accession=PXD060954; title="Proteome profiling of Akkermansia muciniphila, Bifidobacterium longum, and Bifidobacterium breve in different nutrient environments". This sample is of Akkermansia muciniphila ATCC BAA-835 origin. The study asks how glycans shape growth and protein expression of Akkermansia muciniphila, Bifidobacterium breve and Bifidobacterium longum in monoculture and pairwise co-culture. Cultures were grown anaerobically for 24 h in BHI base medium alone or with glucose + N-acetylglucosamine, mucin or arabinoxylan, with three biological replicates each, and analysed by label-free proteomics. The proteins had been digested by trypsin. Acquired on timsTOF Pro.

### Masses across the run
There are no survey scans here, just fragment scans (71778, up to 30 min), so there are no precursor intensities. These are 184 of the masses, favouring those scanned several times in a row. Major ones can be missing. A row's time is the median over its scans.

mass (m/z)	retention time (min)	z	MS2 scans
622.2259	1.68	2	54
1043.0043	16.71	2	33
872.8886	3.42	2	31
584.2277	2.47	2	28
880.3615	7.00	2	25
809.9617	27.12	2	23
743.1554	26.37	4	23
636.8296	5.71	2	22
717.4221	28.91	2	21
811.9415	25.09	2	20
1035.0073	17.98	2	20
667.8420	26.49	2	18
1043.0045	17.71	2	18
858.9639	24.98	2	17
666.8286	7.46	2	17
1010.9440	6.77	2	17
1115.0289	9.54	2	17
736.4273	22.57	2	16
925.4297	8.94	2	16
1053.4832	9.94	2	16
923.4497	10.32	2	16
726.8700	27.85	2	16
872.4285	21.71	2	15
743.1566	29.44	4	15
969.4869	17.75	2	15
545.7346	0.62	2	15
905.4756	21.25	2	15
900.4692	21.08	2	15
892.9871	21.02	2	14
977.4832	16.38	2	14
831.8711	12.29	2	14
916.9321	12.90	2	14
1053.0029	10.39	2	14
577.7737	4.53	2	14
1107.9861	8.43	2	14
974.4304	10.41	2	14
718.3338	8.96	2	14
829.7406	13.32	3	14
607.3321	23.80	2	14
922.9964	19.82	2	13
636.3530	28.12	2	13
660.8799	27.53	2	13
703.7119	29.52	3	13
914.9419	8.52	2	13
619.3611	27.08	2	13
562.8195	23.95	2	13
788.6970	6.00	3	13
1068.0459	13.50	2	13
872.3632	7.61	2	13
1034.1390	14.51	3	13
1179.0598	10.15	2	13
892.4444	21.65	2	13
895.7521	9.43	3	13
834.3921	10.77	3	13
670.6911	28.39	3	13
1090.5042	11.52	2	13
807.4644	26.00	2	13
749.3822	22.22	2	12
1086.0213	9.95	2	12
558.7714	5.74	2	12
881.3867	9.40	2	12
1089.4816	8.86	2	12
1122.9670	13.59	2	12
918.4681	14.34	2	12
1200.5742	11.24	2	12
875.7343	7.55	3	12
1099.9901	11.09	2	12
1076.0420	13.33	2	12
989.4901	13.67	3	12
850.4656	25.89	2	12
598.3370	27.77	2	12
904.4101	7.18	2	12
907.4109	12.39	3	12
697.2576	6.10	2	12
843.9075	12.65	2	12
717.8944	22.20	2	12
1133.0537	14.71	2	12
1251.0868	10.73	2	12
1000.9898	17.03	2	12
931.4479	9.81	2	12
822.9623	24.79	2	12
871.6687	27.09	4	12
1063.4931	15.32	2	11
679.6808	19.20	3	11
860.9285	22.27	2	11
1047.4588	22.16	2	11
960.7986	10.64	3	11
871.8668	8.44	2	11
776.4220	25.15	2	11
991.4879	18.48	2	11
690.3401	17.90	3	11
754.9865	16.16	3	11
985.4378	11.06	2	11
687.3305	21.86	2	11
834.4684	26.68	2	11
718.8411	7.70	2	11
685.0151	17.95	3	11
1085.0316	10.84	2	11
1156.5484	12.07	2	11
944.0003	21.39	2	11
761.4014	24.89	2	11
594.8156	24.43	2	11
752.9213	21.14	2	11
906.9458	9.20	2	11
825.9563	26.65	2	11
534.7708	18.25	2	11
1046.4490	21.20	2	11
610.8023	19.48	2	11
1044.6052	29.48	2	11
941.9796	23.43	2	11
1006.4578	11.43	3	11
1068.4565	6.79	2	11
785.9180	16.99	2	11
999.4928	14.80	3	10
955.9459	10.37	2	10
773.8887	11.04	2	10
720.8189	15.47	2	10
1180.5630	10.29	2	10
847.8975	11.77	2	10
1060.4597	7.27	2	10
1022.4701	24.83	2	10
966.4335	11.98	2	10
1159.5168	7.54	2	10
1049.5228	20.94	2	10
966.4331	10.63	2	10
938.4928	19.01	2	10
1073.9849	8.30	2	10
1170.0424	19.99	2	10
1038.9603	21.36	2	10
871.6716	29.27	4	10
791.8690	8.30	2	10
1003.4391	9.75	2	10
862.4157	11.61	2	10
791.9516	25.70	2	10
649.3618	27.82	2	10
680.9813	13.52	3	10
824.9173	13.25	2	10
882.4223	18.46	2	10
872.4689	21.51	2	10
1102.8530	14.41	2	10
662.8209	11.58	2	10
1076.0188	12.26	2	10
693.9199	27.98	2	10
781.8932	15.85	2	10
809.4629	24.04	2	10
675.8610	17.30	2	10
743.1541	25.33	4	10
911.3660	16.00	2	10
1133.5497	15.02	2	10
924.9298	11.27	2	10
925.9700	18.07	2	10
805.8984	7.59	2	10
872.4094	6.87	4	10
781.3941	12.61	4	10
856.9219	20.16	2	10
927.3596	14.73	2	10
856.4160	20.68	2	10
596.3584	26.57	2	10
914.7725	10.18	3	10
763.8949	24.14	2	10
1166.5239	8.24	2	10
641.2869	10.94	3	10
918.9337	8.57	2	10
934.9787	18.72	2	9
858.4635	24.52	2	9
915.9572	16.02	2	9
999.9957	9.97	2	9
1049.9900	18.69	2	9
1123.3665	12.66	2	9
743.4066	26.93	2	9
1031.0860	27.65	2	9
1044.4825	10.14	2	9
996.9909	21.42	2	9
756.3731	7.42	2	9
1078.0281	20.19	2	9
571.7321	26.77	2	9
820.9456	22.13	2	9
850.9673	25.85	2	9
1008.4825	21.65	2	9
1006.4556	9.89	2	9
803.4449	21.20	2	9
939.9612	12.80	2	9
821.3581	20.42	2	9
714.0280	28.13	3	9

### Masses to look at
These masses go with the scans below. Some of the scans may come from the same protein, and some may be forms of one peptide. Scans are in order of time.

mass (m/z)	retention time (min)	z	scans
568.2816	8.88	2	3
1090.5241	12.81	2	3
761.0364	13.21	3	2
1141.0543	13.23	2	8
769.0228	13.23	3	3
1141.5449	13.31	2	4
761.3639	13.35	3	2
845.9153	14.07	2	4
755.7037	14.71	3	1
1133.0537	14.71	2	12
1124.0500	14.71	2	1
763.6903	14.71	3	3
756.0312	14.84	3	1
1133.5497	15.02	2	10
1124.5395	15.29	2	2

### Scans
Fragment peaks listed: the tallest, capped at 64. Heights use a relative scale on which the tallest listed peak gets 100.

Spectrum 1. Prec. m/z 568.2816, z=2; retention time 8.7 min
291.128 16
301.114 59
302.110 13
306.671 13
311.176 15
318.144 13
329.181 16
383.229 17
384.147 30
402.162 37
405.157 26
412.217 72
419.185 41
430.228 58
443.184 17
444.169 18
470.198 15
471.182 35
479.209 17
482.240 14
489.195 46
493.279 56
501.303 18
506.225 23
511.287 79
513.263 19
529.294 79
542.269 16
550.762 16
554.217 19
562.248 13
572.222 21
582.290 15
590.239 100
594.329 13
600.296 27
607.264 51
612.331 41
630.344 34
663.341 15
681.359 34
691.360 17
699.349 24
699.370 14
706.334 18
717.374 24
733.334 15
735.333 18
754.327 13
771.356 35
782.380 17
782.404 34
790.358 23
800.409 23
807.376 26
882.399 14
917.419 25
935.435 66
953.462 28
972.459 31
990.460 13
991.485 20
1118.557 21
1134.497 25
Peptide call: TVGATVTSTNGQ
Confidence in the match: firm, 99%
Fragment ions: 301.114 -> y3-NH3; 311.176 -> b4-H2O; 318.144 -> y3; 329.181 -> b4; 402.162 -> y4-NH3; 412.217 -> b5-H2O; 419.185 -> y4; 430.228 -> b5; 489.195 -> y5-NH3; 501.303 -> a6; 506.225 -> y5; 511.287 -> b6-H2O; 529.294 -> b6; 590.239 -> y6-NH3; 607.264 -> y6; 612.331 -> b7-H2O; 630.344 -> b7; 699.370 -> b8-H2O; 706.334 -> y7; 717.374 -> b8; 790.358 -> y8-NH3; 800.409 -> b9-H2O; 807.376 -> y8; 917.419 -> y10-H2O; 935.435 -> y10; 972.459 -> b11-NH3

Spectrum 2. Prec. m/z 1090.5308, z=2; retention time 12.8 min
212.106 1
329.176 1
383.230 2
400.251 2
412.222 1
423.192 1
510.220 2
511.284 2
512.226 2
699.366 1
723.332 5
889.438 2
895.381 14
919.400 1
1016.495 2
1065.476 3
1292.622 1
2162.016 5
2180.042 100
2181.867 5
Peptide call: VGATVTSTNGQVGIGDNVSM[Oxidation]EK
Confidence in the match: good, 90%
Fragment ions: 329.176 -> b4; 423.192 -> y3; 510.220 -> y4; 511.284 -> b6-H2O; 699.366 -> b8-H2O; 723.332 -> y6; 895.381 -> y8; 1016.495 -> b11; 1065.476 -> y10; 1292.622 -> y12; 2180.042 -> parent

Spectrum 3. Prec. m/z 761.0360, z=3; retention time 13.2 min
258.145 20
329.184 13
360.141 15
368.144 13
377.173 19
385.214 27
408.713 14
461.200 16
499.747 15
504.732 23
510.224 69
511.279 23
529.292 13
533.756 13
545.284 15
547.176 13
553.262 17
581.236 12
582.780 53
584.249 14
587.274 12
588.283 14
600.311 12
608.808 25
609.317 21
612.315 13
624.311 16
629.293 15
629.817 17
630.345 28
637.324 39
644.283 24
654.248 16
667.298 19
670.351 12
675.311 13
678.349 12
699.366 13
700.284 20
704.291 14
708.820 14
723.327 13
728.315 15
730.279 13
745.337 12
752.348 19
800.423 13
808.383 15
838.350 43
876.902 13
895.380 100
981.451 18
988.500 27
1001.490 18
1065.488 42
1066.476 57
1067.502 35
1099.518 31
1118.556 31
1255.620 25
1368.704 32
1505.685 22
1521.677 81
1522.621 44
Compared with scan 2, this peptide measures about 101.04 Da heavier. Recurring here: scan 2's y4, y6, y8 and y10.
Peptide call: TVGATVTSTNGQVGIGDNVSM[Oxidation]EK
Confidence in the match: firm, 99%
Fragment ions: 258.145 -> b3; 329.184 -> b4; 504.732 -> y9^2; 510.224 -> y4; 511.279 -> b6-H2O; 529.292 -> b6; 582.780 -> y11^2; 630.345 -> b7; 675.311 -> y13^2; 699.366 -> b8-H2O; 723.327 -> y6; 800.423 -> b9-H2O; 838.350 -> y7; 876.902 -> y17^2; 895.380 -> y8; 1001.490 -> y10-CH4SO; 1065.488 -> y10; 1099.518 -> b12-H2O; 1255.620 -> b14-H2O; 1368.704 -> b15-H2O

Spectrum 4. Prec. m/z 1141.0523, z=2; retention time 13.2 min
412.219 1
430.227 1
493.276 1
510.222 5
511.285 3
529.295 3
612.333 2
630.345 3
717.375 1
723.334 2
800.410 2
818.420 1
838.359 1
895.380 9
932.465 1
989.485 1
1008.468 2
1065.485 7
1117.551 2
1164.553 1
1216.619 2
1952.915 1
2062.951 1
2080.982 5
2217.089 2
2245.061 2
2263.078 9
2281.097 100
The same neutral mass as scan 3, at another charge and at about the same time. Recurring here: that scan's b6, b7, y4, y6, y7, y8 and y10.
Peptide call: TVGATVTSTNGQVGIGDNVSM[Oxidation]EK
Confidence in the match: firm, 99%
Fragment ions: 412.219 -> b5-H2O; 430.227 -> b5; 510.222 -> y4; 511.285 -> b6-H2O; 529.295 -> b6; 612.333 -> b7-H2O; 630.345 -> b7; 717.375 -> b8; 723.334 -> y6; 800.410 -> b9-H2O; 818.420 -> b9; 838.359 -> y7; 895.380 -> y8; 932.465 -> b10; 989.485 -> b11; 1008.468 -> y9; 1065.485 -> y10; 1117.551 -> b12; 1164.553 -> y11; 1216.619 -> b13; 1952.915 -> y19; 2062.951 -> y21-H2O; 2080.982 -> y21; 2281.097 -> parent

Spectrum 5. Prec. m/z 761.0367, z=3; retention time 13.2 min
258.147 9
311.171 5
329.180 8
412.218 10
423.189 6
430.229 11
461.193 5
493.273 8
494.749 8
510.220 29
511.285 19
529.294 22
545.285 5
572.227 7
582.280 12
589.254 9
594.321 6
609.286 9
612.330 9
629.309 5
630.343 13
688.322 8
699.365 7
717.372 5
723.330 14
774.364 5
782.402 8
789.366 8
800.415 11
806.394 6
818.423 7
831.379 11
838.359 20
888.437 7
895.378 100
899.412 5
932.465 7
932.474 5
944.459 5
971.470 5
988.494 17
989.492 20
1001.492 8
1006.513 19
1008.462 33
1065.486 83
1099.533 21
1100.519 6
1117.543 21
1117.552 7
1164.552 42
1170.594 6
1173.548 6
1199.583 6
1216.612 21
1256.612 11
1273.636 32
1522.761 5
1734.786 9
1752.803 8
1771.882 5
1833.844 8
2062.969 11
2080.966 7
The same neutral mass as scan 4, at another charge and at about the same time. The peaks in common include scan 4's y4, y6, y7, y8, y9, y10, y11 and y21.
Peptide call: TVGATVTSTNGQVGIGDNVSM[Oxidation]EK
Confidence in the match: firm, 99%
Fragment ions: 258.147 -> b3; 311.171 -> b4-H2O; 329.180 -> b4; 412.218 -> b5-H2O; 423.189 -> y3; 430.229 -> b5; 510.220 -> y4; 511.285 -> b6-H2O; 529.294 -> b6; 609.286 -> y5; 612.330 -> b7-H2O; 630.343 -> b7; 699.365 -> b8-H2O; 717.372 -> b8; 723.330 -> y6; 774.364 -> y7-CH4SO; 800.415 -> b9-H2O; 818.423 -> b9; 831.379 -> y8-CH4SO; 838.359 -> y7; 895.378 -> y8; 932.465 -> b10; 944.459 -> y9-CH4SO; 971.470 -> b11-H2O; 989.492 -> b11; 1001.492 -> y10-CH4SO; 1008.462 -> y9; 1065.486 -> y10; 1099.533 -> b12-H2O; 1100.519 -> b12-NH3; 1117.552 -> b12; 1164.552 -> y11; 1199.583 -> b13-NH3; 1216.612 -> b13; 1256.612 -> b14-NH3; 1273.636 -> b14; 1734.786 -> y17-H2O; 1752.803 -> y17; 1771.882 -> b19; 1833.844 -> y18-H2O; 2062.969 -> y21-H2O; 2080.966 -> y21

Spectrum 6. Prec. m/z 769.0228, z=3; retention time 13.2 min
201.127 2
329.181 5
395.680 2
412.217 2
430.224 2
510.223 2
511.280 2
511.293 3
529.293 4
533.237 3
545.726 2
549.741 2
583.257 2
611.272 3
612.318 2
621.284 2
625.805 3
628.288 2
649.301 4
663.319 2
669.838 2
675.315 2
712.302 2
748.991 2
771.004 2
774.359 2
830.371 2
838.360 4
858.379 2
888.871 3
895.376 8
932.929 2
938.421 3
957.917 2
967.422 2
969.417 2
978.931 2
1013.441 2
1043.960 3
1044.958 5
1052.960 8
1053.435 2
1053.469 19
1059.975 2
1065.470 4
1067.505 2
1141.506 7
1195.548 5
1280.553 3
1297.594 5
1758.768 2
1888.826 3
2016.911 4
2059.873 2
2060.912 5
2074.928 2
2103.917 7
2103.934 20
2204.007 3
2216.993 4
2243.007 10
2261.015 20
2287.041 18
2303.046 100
Peptide call: unknown

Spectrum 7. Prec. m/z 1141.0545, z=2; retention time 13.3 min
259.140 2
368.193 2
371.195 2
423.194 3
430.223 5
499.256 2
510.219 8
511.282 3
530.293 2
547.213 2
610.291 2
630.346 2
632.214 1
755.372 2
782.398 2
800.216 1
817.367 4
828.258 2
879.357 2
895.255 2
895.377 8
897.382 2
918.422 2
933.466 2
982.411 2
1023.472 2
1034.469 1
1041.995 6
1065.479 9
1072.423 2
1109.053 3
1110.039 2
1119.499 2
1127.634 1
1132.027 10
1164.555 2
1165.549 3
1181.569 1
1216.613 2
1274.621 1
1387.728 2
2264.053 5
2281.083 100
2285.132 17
Same precursor as scan 4 and at about the same time. Recurring here: scan 4's b5, b7, b13, y4, y8, y10 and y11.
Peptide call: TVGATVTSTNGQVGIGDNVSM[Oxidation]EK
Confidence in the match: good, 90%
Fragment ions: 423.194 -> y3; 430.223 -> b5; 510.219 -> y4; 511.282 -> b6-H2O; 630.346 -> b7; 817.367 -> y16-H2O^2; 895.377 -> y8; 1065.479 -> y10; 1109.053 -> parent-CH4SO^2; 1132.027 -> parent-H2O^2; 1164.555 -> y11; 1216.613 -> b13; 1274.621 -> y12-H2O; 2281.083 -> parent

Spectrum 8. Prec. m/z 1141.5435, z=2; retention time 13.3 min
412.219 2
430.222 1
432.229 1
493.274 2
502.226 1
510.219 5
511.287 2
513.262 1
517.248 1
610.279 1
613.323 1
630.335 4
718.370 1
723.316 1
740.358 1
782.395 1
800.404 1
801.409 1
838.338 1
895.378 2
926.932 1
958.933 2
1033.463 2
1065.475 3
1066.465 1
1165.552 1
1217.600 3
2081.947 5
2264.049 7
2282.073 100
Against scan 7, the neutral mass is about 0.98 Da heavier. Recurring here: that scan's b5, b7, y4, y8 and y10. Moved by the same mass: scan 7's b13 to 1217.600.
Peptide call: TVGATVTSTN[Deamidated]GQVGIGDNVSM[Oxidation]EK
Confidence in the match: fair, 80%
Other contenders: something else (speculative, 20%)
Fragment ions: 412.219 -> b5-H2O; 430.222 -> b5; 510.219 -> y4; 511.287 -> b6-H2O; 630.335 -> b7; 723.316 -> y6; 800.404 -> b9-H2O; 838.338 -> y7; 895.378 -> y8; 926.932 -> y18^2; 1065.475 -> y10; 1217.600 -> b13; 2081.947 -> y21; 2282.073 -> parent

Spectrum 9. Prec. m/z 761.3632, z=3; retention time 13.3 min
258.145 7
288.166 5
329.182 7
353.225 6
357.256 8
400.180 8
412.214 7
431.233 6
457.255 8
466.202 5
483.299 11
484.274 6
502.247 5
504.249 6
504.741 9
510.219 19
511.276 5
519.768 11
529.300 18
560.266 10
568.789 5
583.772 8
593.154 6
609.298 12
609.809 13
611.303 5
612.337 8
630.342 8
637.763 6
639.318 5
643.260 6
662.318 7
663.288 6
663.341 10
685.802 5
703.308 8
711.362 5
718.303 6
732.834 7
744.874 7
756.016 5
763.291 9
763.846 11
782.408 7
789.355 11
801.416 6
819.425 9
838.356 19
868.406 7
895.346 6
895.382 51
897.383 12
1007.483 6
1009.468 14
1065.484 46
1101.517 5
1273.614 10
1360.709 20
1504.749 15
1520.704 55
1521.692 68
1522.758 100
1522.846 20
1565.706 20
Compared with scan 7, the neutral mass is about 0.97 Da heavier. Shared peaks include that scan's b7, y4, y8 and y10.
Peptide call: TVGATVTSTN[Deamidated]GQVGIGDNVSM[Oxidation]EK
Confidence in the match: good, 95%
Fragment ions: 258.145 -> b3; 329.182 -> b4; 400.180 -> int(N[Deamidated]GQV); 412.214 -> b5-H2O; 504.741 -> y9^2; 510.219 -> y4; 529.300 -> b6; 609.298 -> y5; 612.337 -> b7-H2O; 630.342 -> b7; 732.834 -> y14^2; 838.356 -> y7; 868.406 -> y17-H2O^2; 895.382 -> y8; 1065.484 -> y10; 1101.517 -> b12-NH3; 1565.706 -> y15

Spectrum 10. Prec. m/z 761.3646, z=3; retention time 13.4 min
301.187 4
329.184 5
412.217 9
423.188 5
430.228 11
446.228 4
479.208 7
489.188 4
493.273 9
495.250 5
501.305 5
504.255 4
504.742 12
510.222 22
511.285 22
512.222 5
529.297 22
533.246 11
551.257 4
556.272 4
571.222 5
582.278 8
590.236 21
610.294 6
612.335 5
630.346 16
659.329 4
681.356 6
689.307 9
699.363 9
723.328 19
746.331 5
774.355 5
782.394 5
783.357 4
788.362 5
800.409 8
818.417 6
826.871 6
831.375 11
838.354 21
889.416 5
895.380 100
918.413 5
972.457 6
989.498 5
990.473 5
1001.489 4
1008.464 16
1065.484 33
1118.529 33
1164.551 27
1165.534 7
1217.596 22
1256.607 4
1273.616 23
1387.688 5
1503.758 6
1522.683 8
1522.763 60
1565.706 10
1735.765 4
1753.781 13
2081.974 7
Same precursor as scan 9 and at about the same time. The peaks in common include scan 9's b6, b7, y4, y7, y8, y9^2, y10 and y15.
Peptide call: TVGATVTSTN[Deamidated]GQVGIGDNVSM[Oxidation]EK
Confidence in the match: good, 95%
Fragment ions: 301.187 -> a4; 329.184 -> b4; 412.217 -> b5-H2O; 423.188 -> y3; 430.228 -> b5; 501.305 -> a6; 504.742 -> y9^2; 510.222 -> y4; 511.285 -> b6-H2O; 529.297 -> b6; 533.246 -> y10^2; 612.335 -> b7-H2O; 630.346 -> b7; 659.329 -> y6-CH4SO; 699.363 -> b8-H2O; 723.328 -> y6; 774.355 -> y15-H2O^2; 783.357 -> y15^2; 800.409 -> b9-H2O; 818.417 -> b9; 826.871 -> y16^2; 838.354 -> y7; 895.380 -> y8; 918.413 -> y18-NH3^2; 972.457 -> b11-H2O; 990.473 -> b11; 1001.489 -> y10-CH4SO; 1008.464 -> y9; 1065.484 -> y10; 1118.529 -> b12; 1164.551 -> y11; 1217.596 -> b13; 1256.607 -> b14-H2O; 1387.688 -> b15; 1565.706 -> y15; 1735.765 -> y17-H2O; 1753.781 -> y17; 2081.974 -> y21

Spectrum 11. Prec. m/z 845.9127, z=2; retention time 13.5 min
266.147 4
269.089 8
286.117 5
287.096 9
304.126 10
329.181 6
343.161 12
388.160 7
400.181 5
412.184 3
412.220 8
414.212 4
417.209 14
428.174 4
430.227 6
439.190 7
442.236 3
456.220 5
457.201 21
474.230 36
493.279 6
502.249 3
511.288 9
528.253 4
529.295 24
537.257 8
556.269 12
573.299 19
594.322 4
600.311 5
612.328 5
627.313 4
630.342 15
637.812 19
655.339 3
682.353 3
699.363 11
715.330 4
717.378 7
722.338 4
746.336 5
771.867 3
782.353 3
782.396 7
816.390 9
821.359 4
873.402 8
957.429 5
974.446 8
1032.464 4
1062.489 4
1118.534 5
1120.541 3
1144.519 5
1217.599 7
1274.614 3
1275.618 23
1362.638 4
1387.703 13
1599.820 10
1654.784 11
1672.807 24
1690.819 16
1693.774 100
Relative to scan 1, this peptide measures about 555.26 Da heavier. Shared peaks include that scan's b4, b5, b6, b7 and b8. Moved by the same mass: that scan's y3 to 873.402 (y9 here), y4 to 974.446 (y10 here), y8 to 1362.638 (y14 here).
Peptide call: TVGATVTSTNGQVGIGDN
Confidence in the match: good, 90%
Fragment ions: 287.096 -> y3-H2O; 329.181 -> b4; 343.161 -> int(GIGD); 400.181 -> y4-H2O; 412.220 -> b5-H2O; 430.227 -> b5; 457.201 -> y5-H2O; 511.288 -> b6-H2O; 529.295 -> b6; 556.269 -> y6-H2O; 612.328 -> b7-H2O; 630.342 -> b7; 699.363 -> b8-H2O; 717.378 -> b8; 873.402 -> y9; 957.429 -> y10-NH3; 974.446 -> y10; 1144.519 -> y12-H2O; 1362.638 -> y14; 1690.819 -> parent

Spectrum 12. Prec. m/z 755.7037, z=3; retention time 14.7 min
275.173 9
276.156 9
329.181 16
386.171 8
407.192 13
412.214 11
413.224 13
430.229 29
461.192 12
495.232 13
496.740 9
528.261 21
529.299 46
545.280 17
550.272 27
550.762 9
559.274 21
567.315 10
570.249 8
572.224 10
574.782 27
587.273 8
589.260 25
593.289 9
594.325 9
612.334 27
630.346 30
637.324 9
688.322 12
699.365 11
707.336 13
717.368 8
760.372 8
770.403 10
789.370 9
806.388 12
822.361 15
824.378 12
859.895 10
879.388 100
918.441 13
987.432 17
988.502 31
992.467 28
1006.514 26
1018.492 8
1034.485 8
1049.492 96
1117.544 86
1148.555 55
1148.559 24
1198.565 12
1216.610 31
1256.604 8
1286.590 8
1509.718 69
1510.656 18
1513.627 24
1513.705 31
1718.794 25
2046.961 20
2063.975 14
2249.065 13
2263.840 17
Relative to scan 3, this peptide measures about 16.00 Da lighter. Recurring here: scan 3's b4, b6 and b7. Shifted by that mass, divided by the ion's charge: scan 3's y6 to 707.336, y7 to 822.361, y8 to 879.388, y9^2 to 496.740, y10 to 1049.492.
Peptide call: TVGATVTSTNGQVGIGDNVSMEK
Confidence in the match: firm, 99%
Fragment ions: 276.156 -> y2; 329.181 -> b4; 407.192 -> y3; 412.214 -> b5-H2O; 430.229 -> b5; 496.740 -> y9^2; 529.299 -> b6; 574.782 -> y11^2; 593.289 -> y5; 612.334 -> b7-H2O; 630.346 -> b7; 699.365 -> b8-H2O; 707.336 -> y6; 717.368 -> b8; 822.361 -> y7; 859.895 -> y17-H2O^2; 879.388 -> y8; 918.441 -> y18^2; 992.467 -> y9; 1049.492 -> y10; 1117.544 -> b12; 1148.559 -> y11; 1216.610 -> b13; 1256.604 -> b14-NH3; 1718.794 -> y17-H2O; 2046.961 -> y21-H2O

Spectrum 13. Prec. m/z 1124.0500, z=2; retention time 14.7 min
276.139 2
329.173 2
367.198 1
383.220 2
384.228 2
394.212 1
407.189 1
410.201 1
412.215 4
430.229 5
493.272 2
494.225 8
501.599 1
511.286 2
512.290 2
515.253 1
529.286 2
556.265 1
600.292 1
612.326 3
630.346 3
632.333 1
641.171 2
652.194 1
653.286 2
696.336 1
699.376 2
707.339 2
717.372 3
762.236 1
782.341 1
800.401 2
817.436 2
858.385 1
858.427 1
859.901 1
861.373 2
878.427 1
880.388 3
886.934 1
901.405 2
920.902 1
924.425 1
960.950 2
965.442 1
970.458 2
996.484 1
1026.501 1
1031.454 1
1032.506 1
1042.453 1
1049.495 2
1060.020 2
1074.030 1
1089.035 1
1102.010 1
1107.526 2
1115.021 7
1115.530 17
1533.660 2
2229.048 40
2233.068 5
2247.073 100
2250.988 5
Peptide call: unidentified

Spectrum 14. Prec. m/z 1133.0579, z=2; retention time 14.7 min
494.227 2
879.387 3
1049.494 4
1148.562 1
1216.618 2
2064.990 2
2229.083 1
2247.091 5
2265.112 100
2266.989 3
The same neutral mass as scan 12, at another charge and at about the same time. The peaks in common include that scan's b13, y8, y10 and y11.
Peptide call: TVGATVTSTNGQVGIGDNVSMEK
Confidence in the match: tentative, 60%
Other contenders: something else (tentative, 40%)
Fragment ions: 494.227 -> y4; 879.387 -> y8; 1049.494 -> y10; 1148.562 -> y11; 1216.618 -> b13; 2064.990 -> y21; 2265.112 -> parent

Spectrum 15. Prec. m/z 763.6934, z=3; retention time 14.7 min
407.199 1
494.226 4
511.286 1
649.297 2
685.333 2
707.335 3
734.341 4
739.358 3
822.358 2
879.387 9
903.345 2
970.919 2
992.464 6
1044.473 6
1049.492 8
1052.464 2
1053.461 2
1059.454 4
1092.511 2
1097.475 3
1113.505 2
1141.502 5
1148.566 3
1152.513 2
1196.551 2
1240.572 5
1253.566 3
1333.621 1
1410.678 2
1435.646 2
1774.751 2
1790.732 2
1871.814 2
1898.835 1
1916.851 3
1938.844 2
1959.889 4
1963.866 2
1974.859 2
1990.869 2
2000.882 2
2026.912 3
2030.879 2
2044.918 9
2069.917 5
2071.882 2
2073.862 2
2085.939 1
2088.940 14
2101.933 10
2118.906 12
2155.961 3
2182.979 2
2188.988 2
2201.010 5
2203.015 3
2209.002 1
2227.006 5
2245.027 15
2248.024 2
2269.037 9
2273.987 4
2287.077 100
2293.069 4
Peptide call: no reliable match

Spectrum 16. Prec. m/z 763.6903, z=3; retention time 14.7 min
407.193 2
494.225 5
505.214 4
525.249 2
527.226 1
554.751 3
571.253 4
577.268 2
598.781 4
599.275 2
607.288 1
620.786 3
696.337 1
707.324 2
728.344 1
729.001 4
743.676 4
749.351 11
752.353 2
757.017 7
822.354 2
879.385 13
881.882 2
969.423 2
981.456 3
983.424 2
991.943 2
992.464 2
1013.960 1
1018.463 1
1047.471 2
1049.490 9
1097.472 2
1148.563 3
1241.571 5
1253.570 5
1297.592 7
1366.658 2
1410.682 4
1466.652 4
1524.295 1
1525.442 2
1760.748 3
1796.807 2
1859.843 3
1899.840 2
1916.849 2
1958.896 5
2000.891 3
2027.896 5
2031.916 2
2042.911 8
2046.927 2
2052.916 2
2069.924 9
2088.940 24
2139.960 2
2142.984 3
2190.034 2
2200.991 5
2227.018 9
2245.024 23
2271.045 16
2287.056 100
Peptide call: no peptide assigned

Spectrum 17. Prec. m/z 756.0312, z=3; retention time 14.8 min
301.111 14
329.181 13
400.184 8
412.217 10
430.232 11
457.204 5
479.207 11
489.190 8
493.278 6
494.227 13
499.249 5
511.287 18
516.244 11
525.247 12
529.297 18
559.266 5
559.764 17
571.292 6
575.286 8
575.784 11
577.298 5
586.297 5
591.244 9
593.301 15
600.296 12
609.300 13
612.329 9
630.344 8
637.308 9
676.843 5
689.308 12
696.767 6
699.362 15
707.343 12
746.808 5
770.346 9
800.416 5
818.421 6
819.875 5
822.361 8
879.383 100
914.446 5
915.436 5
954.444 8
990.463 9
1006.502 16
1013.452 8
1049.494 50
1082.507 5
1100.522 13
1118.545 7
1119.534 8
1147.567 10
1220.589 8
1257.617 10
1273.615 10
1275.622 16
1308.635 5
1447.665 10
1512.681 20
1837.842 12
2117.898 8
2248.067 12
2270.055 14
Relative to scan 12, the neutral mass is about 0.98 Da heavier. Shared peaks include that scan's b5, b6, b7, y5, y6, y7, y8 and y10. Moved by the same mass: scan 12's b12 to 1118.545.
Peptide call: TVGATVTSTN[Deamidated]GQVGIGDNVSMEK
Confidence in the match: good, 95%
Fragment ions: 301.111 -> int(N[Deamidated]GQ); 329.181 -> b4; 400.184 -> int(N[Deamidated]GQV); 412.217 -> b5-H2O; 430.232 -> b5; 494.227 -> y4; 511.287 -> b6-H2O; 516.244 -> y10-H2O^2; 525.247 -> y10^2; 529.297 -> b6; 575.286 -> y5-H2O; 593.301 -> y5; 612.329 -> b7-H2O; 630.344 -> b7; 699.362 -> b8-H2O; 707.343 -> y6; 800.416 -> b9-H2O; 818.421 -> b9; 822.361 -> y7; 879.383 -> y8; 915.436 -> b10-H2O; 990.463 -> b11; 1049.494 -> y10; 1100.522 -> b12-H2O; 1118.545 -> b12; 1257.617 -> b14-NH3

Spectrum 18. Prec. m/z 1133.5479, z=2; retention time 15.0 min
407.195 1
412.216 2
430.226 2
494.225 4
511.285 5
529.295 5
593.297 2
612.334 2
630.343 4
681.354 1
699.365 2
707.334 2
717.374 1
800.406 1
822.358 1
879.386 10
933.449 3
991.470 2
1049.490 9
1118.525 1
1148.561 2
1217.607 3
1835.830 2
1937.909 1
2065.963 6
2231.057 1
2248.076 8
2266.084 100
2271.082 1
Same neutral mass as scan 17, at another charge and at about the same time. The peaks in common include that scan's b7, b12, y4, y5, y6, y7, y8 and y10.
Peptide call: TVGATVTSTN[Deamidated]GQVGIGDNVSMEK
Confidence in the match: firm, 98%
Fragment ions: 407.195 -> y3; 412.216 -> b5-H2O; 430.226 -> b5; 494.225 -> y4; 511.285 -> b6-H2O; 529.295 -> b6; 593.297 -> y5; 612.334 -> b7-H2O; 630.343 -> b7; 699.365 -> b8-H2O; 707.334 -> y6; 717.374 -> b8; 800.406 -> b9-H2O; 822.358 -> y7; 879.386 -> y8; 933.449 -> b10; 1049.490 -> y10; 1118.525 -> b12; 1148.561 -> y11; 1217.607 -> b13; 1937.909 -> y19; 2065.963 -> y21; 2266.084 -> parent

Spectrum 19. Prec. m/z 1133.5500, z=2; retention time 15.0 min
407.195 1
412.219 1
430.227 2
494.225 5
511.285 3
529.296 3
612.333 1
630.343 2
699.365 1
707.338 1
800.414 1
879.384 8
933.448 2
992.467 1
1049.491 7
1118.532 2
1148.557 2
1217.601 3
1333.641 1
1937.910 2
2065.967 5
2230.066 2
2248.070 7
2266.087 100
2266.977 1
The same precursor as scan 18 and at about the same time. The peaks in common include that scan's y3, y4, y6, y8, y10, y11, y19 and y21.
Peptide call: TVGATVTSTN[Deamidated]GQVGIGDNVSMEK
Confidence in the match: firm, 99%
Fragment ions: 407.195 -> y3; 412.219 -> b5-H2O; 430.227 -> b5; 494.225 -> y4; 511.285 -> b6-H2O; 529.296 -> b6; 612.333 -> b7-H2O; 630.343 -> b7; 699.365 -> b8-H2O; 707.338 -> y6; 800.414 -> b9-H2O; 879.384 -> y8; 933.448 -> b10; 992.467 -> y9; 1049.491 -> y10; 1118.532 -> b12; 1148.557 -> y11; 1217.601 -> b13; 1333.641 -> y13; 1937.910 -> y19; 2065.967 -> y21; 2266.087 -> parent

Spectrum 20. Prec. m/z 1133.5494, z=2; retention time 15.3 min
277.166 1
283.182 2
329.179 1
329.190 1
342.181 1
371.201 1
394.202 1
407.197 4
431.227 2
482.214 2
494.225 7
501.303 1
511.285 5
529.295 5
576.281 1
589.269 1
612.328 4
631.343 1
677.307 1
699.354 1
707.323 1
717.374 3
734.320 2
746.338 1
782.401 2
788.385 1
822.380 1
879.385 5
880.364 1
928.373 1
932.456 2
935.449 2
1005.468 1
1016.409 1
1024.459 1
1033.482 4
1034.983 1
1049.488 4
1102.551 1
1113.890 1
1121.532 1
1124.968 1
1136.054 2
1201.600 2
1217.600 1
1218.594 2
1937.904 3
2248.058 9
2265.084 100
The same precursor as scan 19 and at about the same time. The peaks in common include scan 19's b6, b13, y3, y4, y8, y10 and y19.
Peptide call: TVGATVTSTN[Deamidated]GQVGIGDNVSMEK
Confidence in the match: fair, 80%
Other contenders: TVGATVTSTNGQ[Deamidated]VGIGDNVSMEK (speculative, 5%)
Fragment ions, taking the likeliest candidate: 329.179 -> b4; 407.197 -> y3; 494.225 -> y4; 501.303 -> a6; 511.285 -> b6-H2O; 529.295 -> b6; 612.328 -> b7-H2O; 717.374 -> b8; 879.385 -> y8; 1033.482 -> y21^2; 1049.488 -> y10; 1217.600 -> b13; 1937.904 -> y19

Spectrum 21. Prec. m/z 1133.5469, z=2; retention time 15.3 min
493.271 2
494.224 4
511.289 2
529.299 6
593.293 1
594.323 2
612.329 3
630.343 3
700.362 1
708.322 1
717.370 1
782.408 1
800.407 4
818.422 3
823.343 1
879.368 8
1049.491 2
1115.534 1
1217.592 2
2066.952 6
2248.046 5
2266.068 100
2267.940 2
The same precursor as scan 18 and at about the same time. The peaks in common include scan 18's b6, b7, b8, b13, y4, y5 and y10.
Peptide call: TVGATVTSTN[Deamidated]GQVGIGDNVSMEK
Confidence in the match: good, 85%
Other contenders: something else (speculative, 15%)
Fragment ions: 494.224 -> y4; 511.289 -> b6-H2O; 529.299 -> b6; 593.293 -> y5; 612.329 -> b7-H2O; 630.343 -> b7; 717.370 -> b8; 800.407 -> b9-H2O; 818.422 -> b9; 1049.491 -> y10; 1217.592 -> b13; 2266.068 -> parent

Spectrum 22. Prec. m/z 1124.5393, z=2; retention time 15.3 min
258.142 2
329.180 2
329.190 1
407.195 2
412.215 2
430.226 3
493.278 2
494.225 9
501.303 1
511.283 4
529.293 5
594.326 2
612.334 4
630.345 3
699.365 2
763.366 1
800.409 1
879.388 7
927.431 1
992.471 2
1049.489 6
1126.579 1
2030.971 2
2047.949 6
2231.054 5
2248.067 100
Peptide call: TVGATVTSTN[Ammonia-loss]GQVGIGDNVSMEK
Confidence in the match: tentative, 40%
Other contenders: TVGATVTSTNGQ[Ammonia-loss]VGIGDNVSMEK (speculative, 30%); something else (speculative, 30%)
Fragment ions, taking the likeliest candidate: 258.142 -> b3; 329.180 -> b4; 407.195 -> y3; 412.215 -> b5-H2O; 430.226 -> b5; 494.225 -> y4; 501.303 -> a6; 511.283 -> b6-H2O; 529.293 -> b6; 612.334 -> b7-H2O; 630.345 -> b7; 699.365 -> b8-H2O; 800.409 -> b9-H2O; 879.388 -> y8; 992.471 -> y9; 1049.489 -> y10; 2047.949 -> y21; 2248.067 -> parent

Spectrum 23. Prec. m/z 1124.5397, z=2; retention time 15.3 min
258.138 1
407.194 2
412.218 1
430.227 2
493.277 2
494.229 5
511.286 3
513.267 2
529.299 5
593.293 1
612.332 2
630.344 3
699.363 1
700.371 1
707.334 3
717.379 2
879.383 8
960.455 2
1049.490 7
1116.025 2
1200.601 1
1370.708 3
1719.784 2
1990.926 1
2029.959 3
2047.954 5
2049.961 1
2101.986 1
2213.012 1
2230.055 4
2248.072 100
Peptide call: TVGATVTSTN[Ammonia-loss]GQVGIGDNVSMEK
Confidence in the match: tentative, 40%
Other contenders: TVGATVTSTNGQ[Ammonia-loss]VGIGDNVSMEK (speculative, 30%); something else (speculative, 30%)
Fragment ions, taking the likeliest candidate: 407.194 -> y3; 412.218 -> b5-H2O; 430.227 -> b5; 494.229 -> y4; 511.286 -> b6-H2O; 529.299 -> b6; 593.293 -> y5; 612.332 -> b7-H2O; 630.344 -> b7; 699.363 -> b8-H2O; 707.334 -> y6; 717.379 -> b8; 879.383 -> y8; 960.455 -> y19^2; 1049.490 -> y10; 1116.025 -> parent-NH3^2; 1719.784 -> y17; 1990.926 -> y20; 2029.959 -> y21-H2O; 2047.954 -> y21; 2101.986 -> b22; 2248.072 -> parent

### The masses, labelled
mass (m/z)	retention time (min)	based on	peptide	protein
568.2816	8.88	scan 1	TVGATVTSTNGQ	Outer membrane autotransporter barrel domain protein (B2UPY9)
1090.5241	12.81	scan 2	VGATVTSTNGQVGIGDNVSM[Oxidation]EK	Outer membrane autotransporter barrel domain protein (B2UPY9)
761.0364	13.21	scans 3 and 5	TVGATVTSTNGQVGIGDNVSM[Oxidation]EK	Outer membrane autotransporter barrel domain protein (B2UPY9)
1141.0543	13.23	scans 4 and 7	TVGATVTSTNGQVGIGDNVSM[Oxidation]EK	Outer membrane autotransporter barrel domain protein (B2UPY9)
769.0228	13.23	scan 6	not assigned	-
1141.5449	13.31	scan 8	TVGATVTSTN[Deamidated]GQVGIGDNVSM[Oxidation]EK (uncertain)	Outer membrane autotransporter barrel domain protein (B2UPY9), if the peptide is right
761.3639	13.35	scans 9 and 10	TVGATVTSTN[Deamidated]GQVGIGDNVSM[Oxidation]EK	Outer membrane autotransporter barrel domain protein (B2UPY9)
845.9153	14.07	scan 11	TVGATVTSTNGQVGIGDN	Outer membrane autotransporter barrel domain protein (B2UPY9)
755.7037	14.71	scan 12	TVGATVTSTNGQVGIGDNVSMEK	Outer membrane autotransporter barrel domain protein (B2UPY9)
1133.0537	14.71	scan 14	TVGATVTSTNGQVGIGDNVSMEK (uncertain)	Outer membrane autotransporter barrel domain protein (B2UPY9), if the peptide is right
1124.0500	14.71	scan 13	not assigned	-
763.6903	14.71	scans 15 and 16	not assigned	-
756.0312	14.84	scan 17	TVGATVTSTN[Deamidated]GQVGIGDNVSMEK	Outer membrane autotransporter barrel domain protein (B2UPY9)
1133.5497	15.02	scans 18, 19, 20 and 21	TVGATVTSTN[Deamidated]GQVGIGDNVSMEK	Outer membrane autotransporter barrel domain protein (B2UPY9)
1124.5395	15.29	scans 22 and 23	TVGATVTSTN[Ammonia-loss]GQVGIGDNVSMEK (only a guess)	Outer membrane autotransporter barrel domain protein (B2UPY9), if the peptide is right

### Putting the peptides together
- Scans 1, 2, 3, 4, 5, 7, 9, 10, 11, 12, 17, 18, 19, 20 and 21: 4 peptides of Outer membrane autotransporter barrel domain protein (Amuc_0687, B2UPY9). These scans cover residues 144-166 of its 1044 residues. Scans 8, 14, 22 and 23 may belong here too.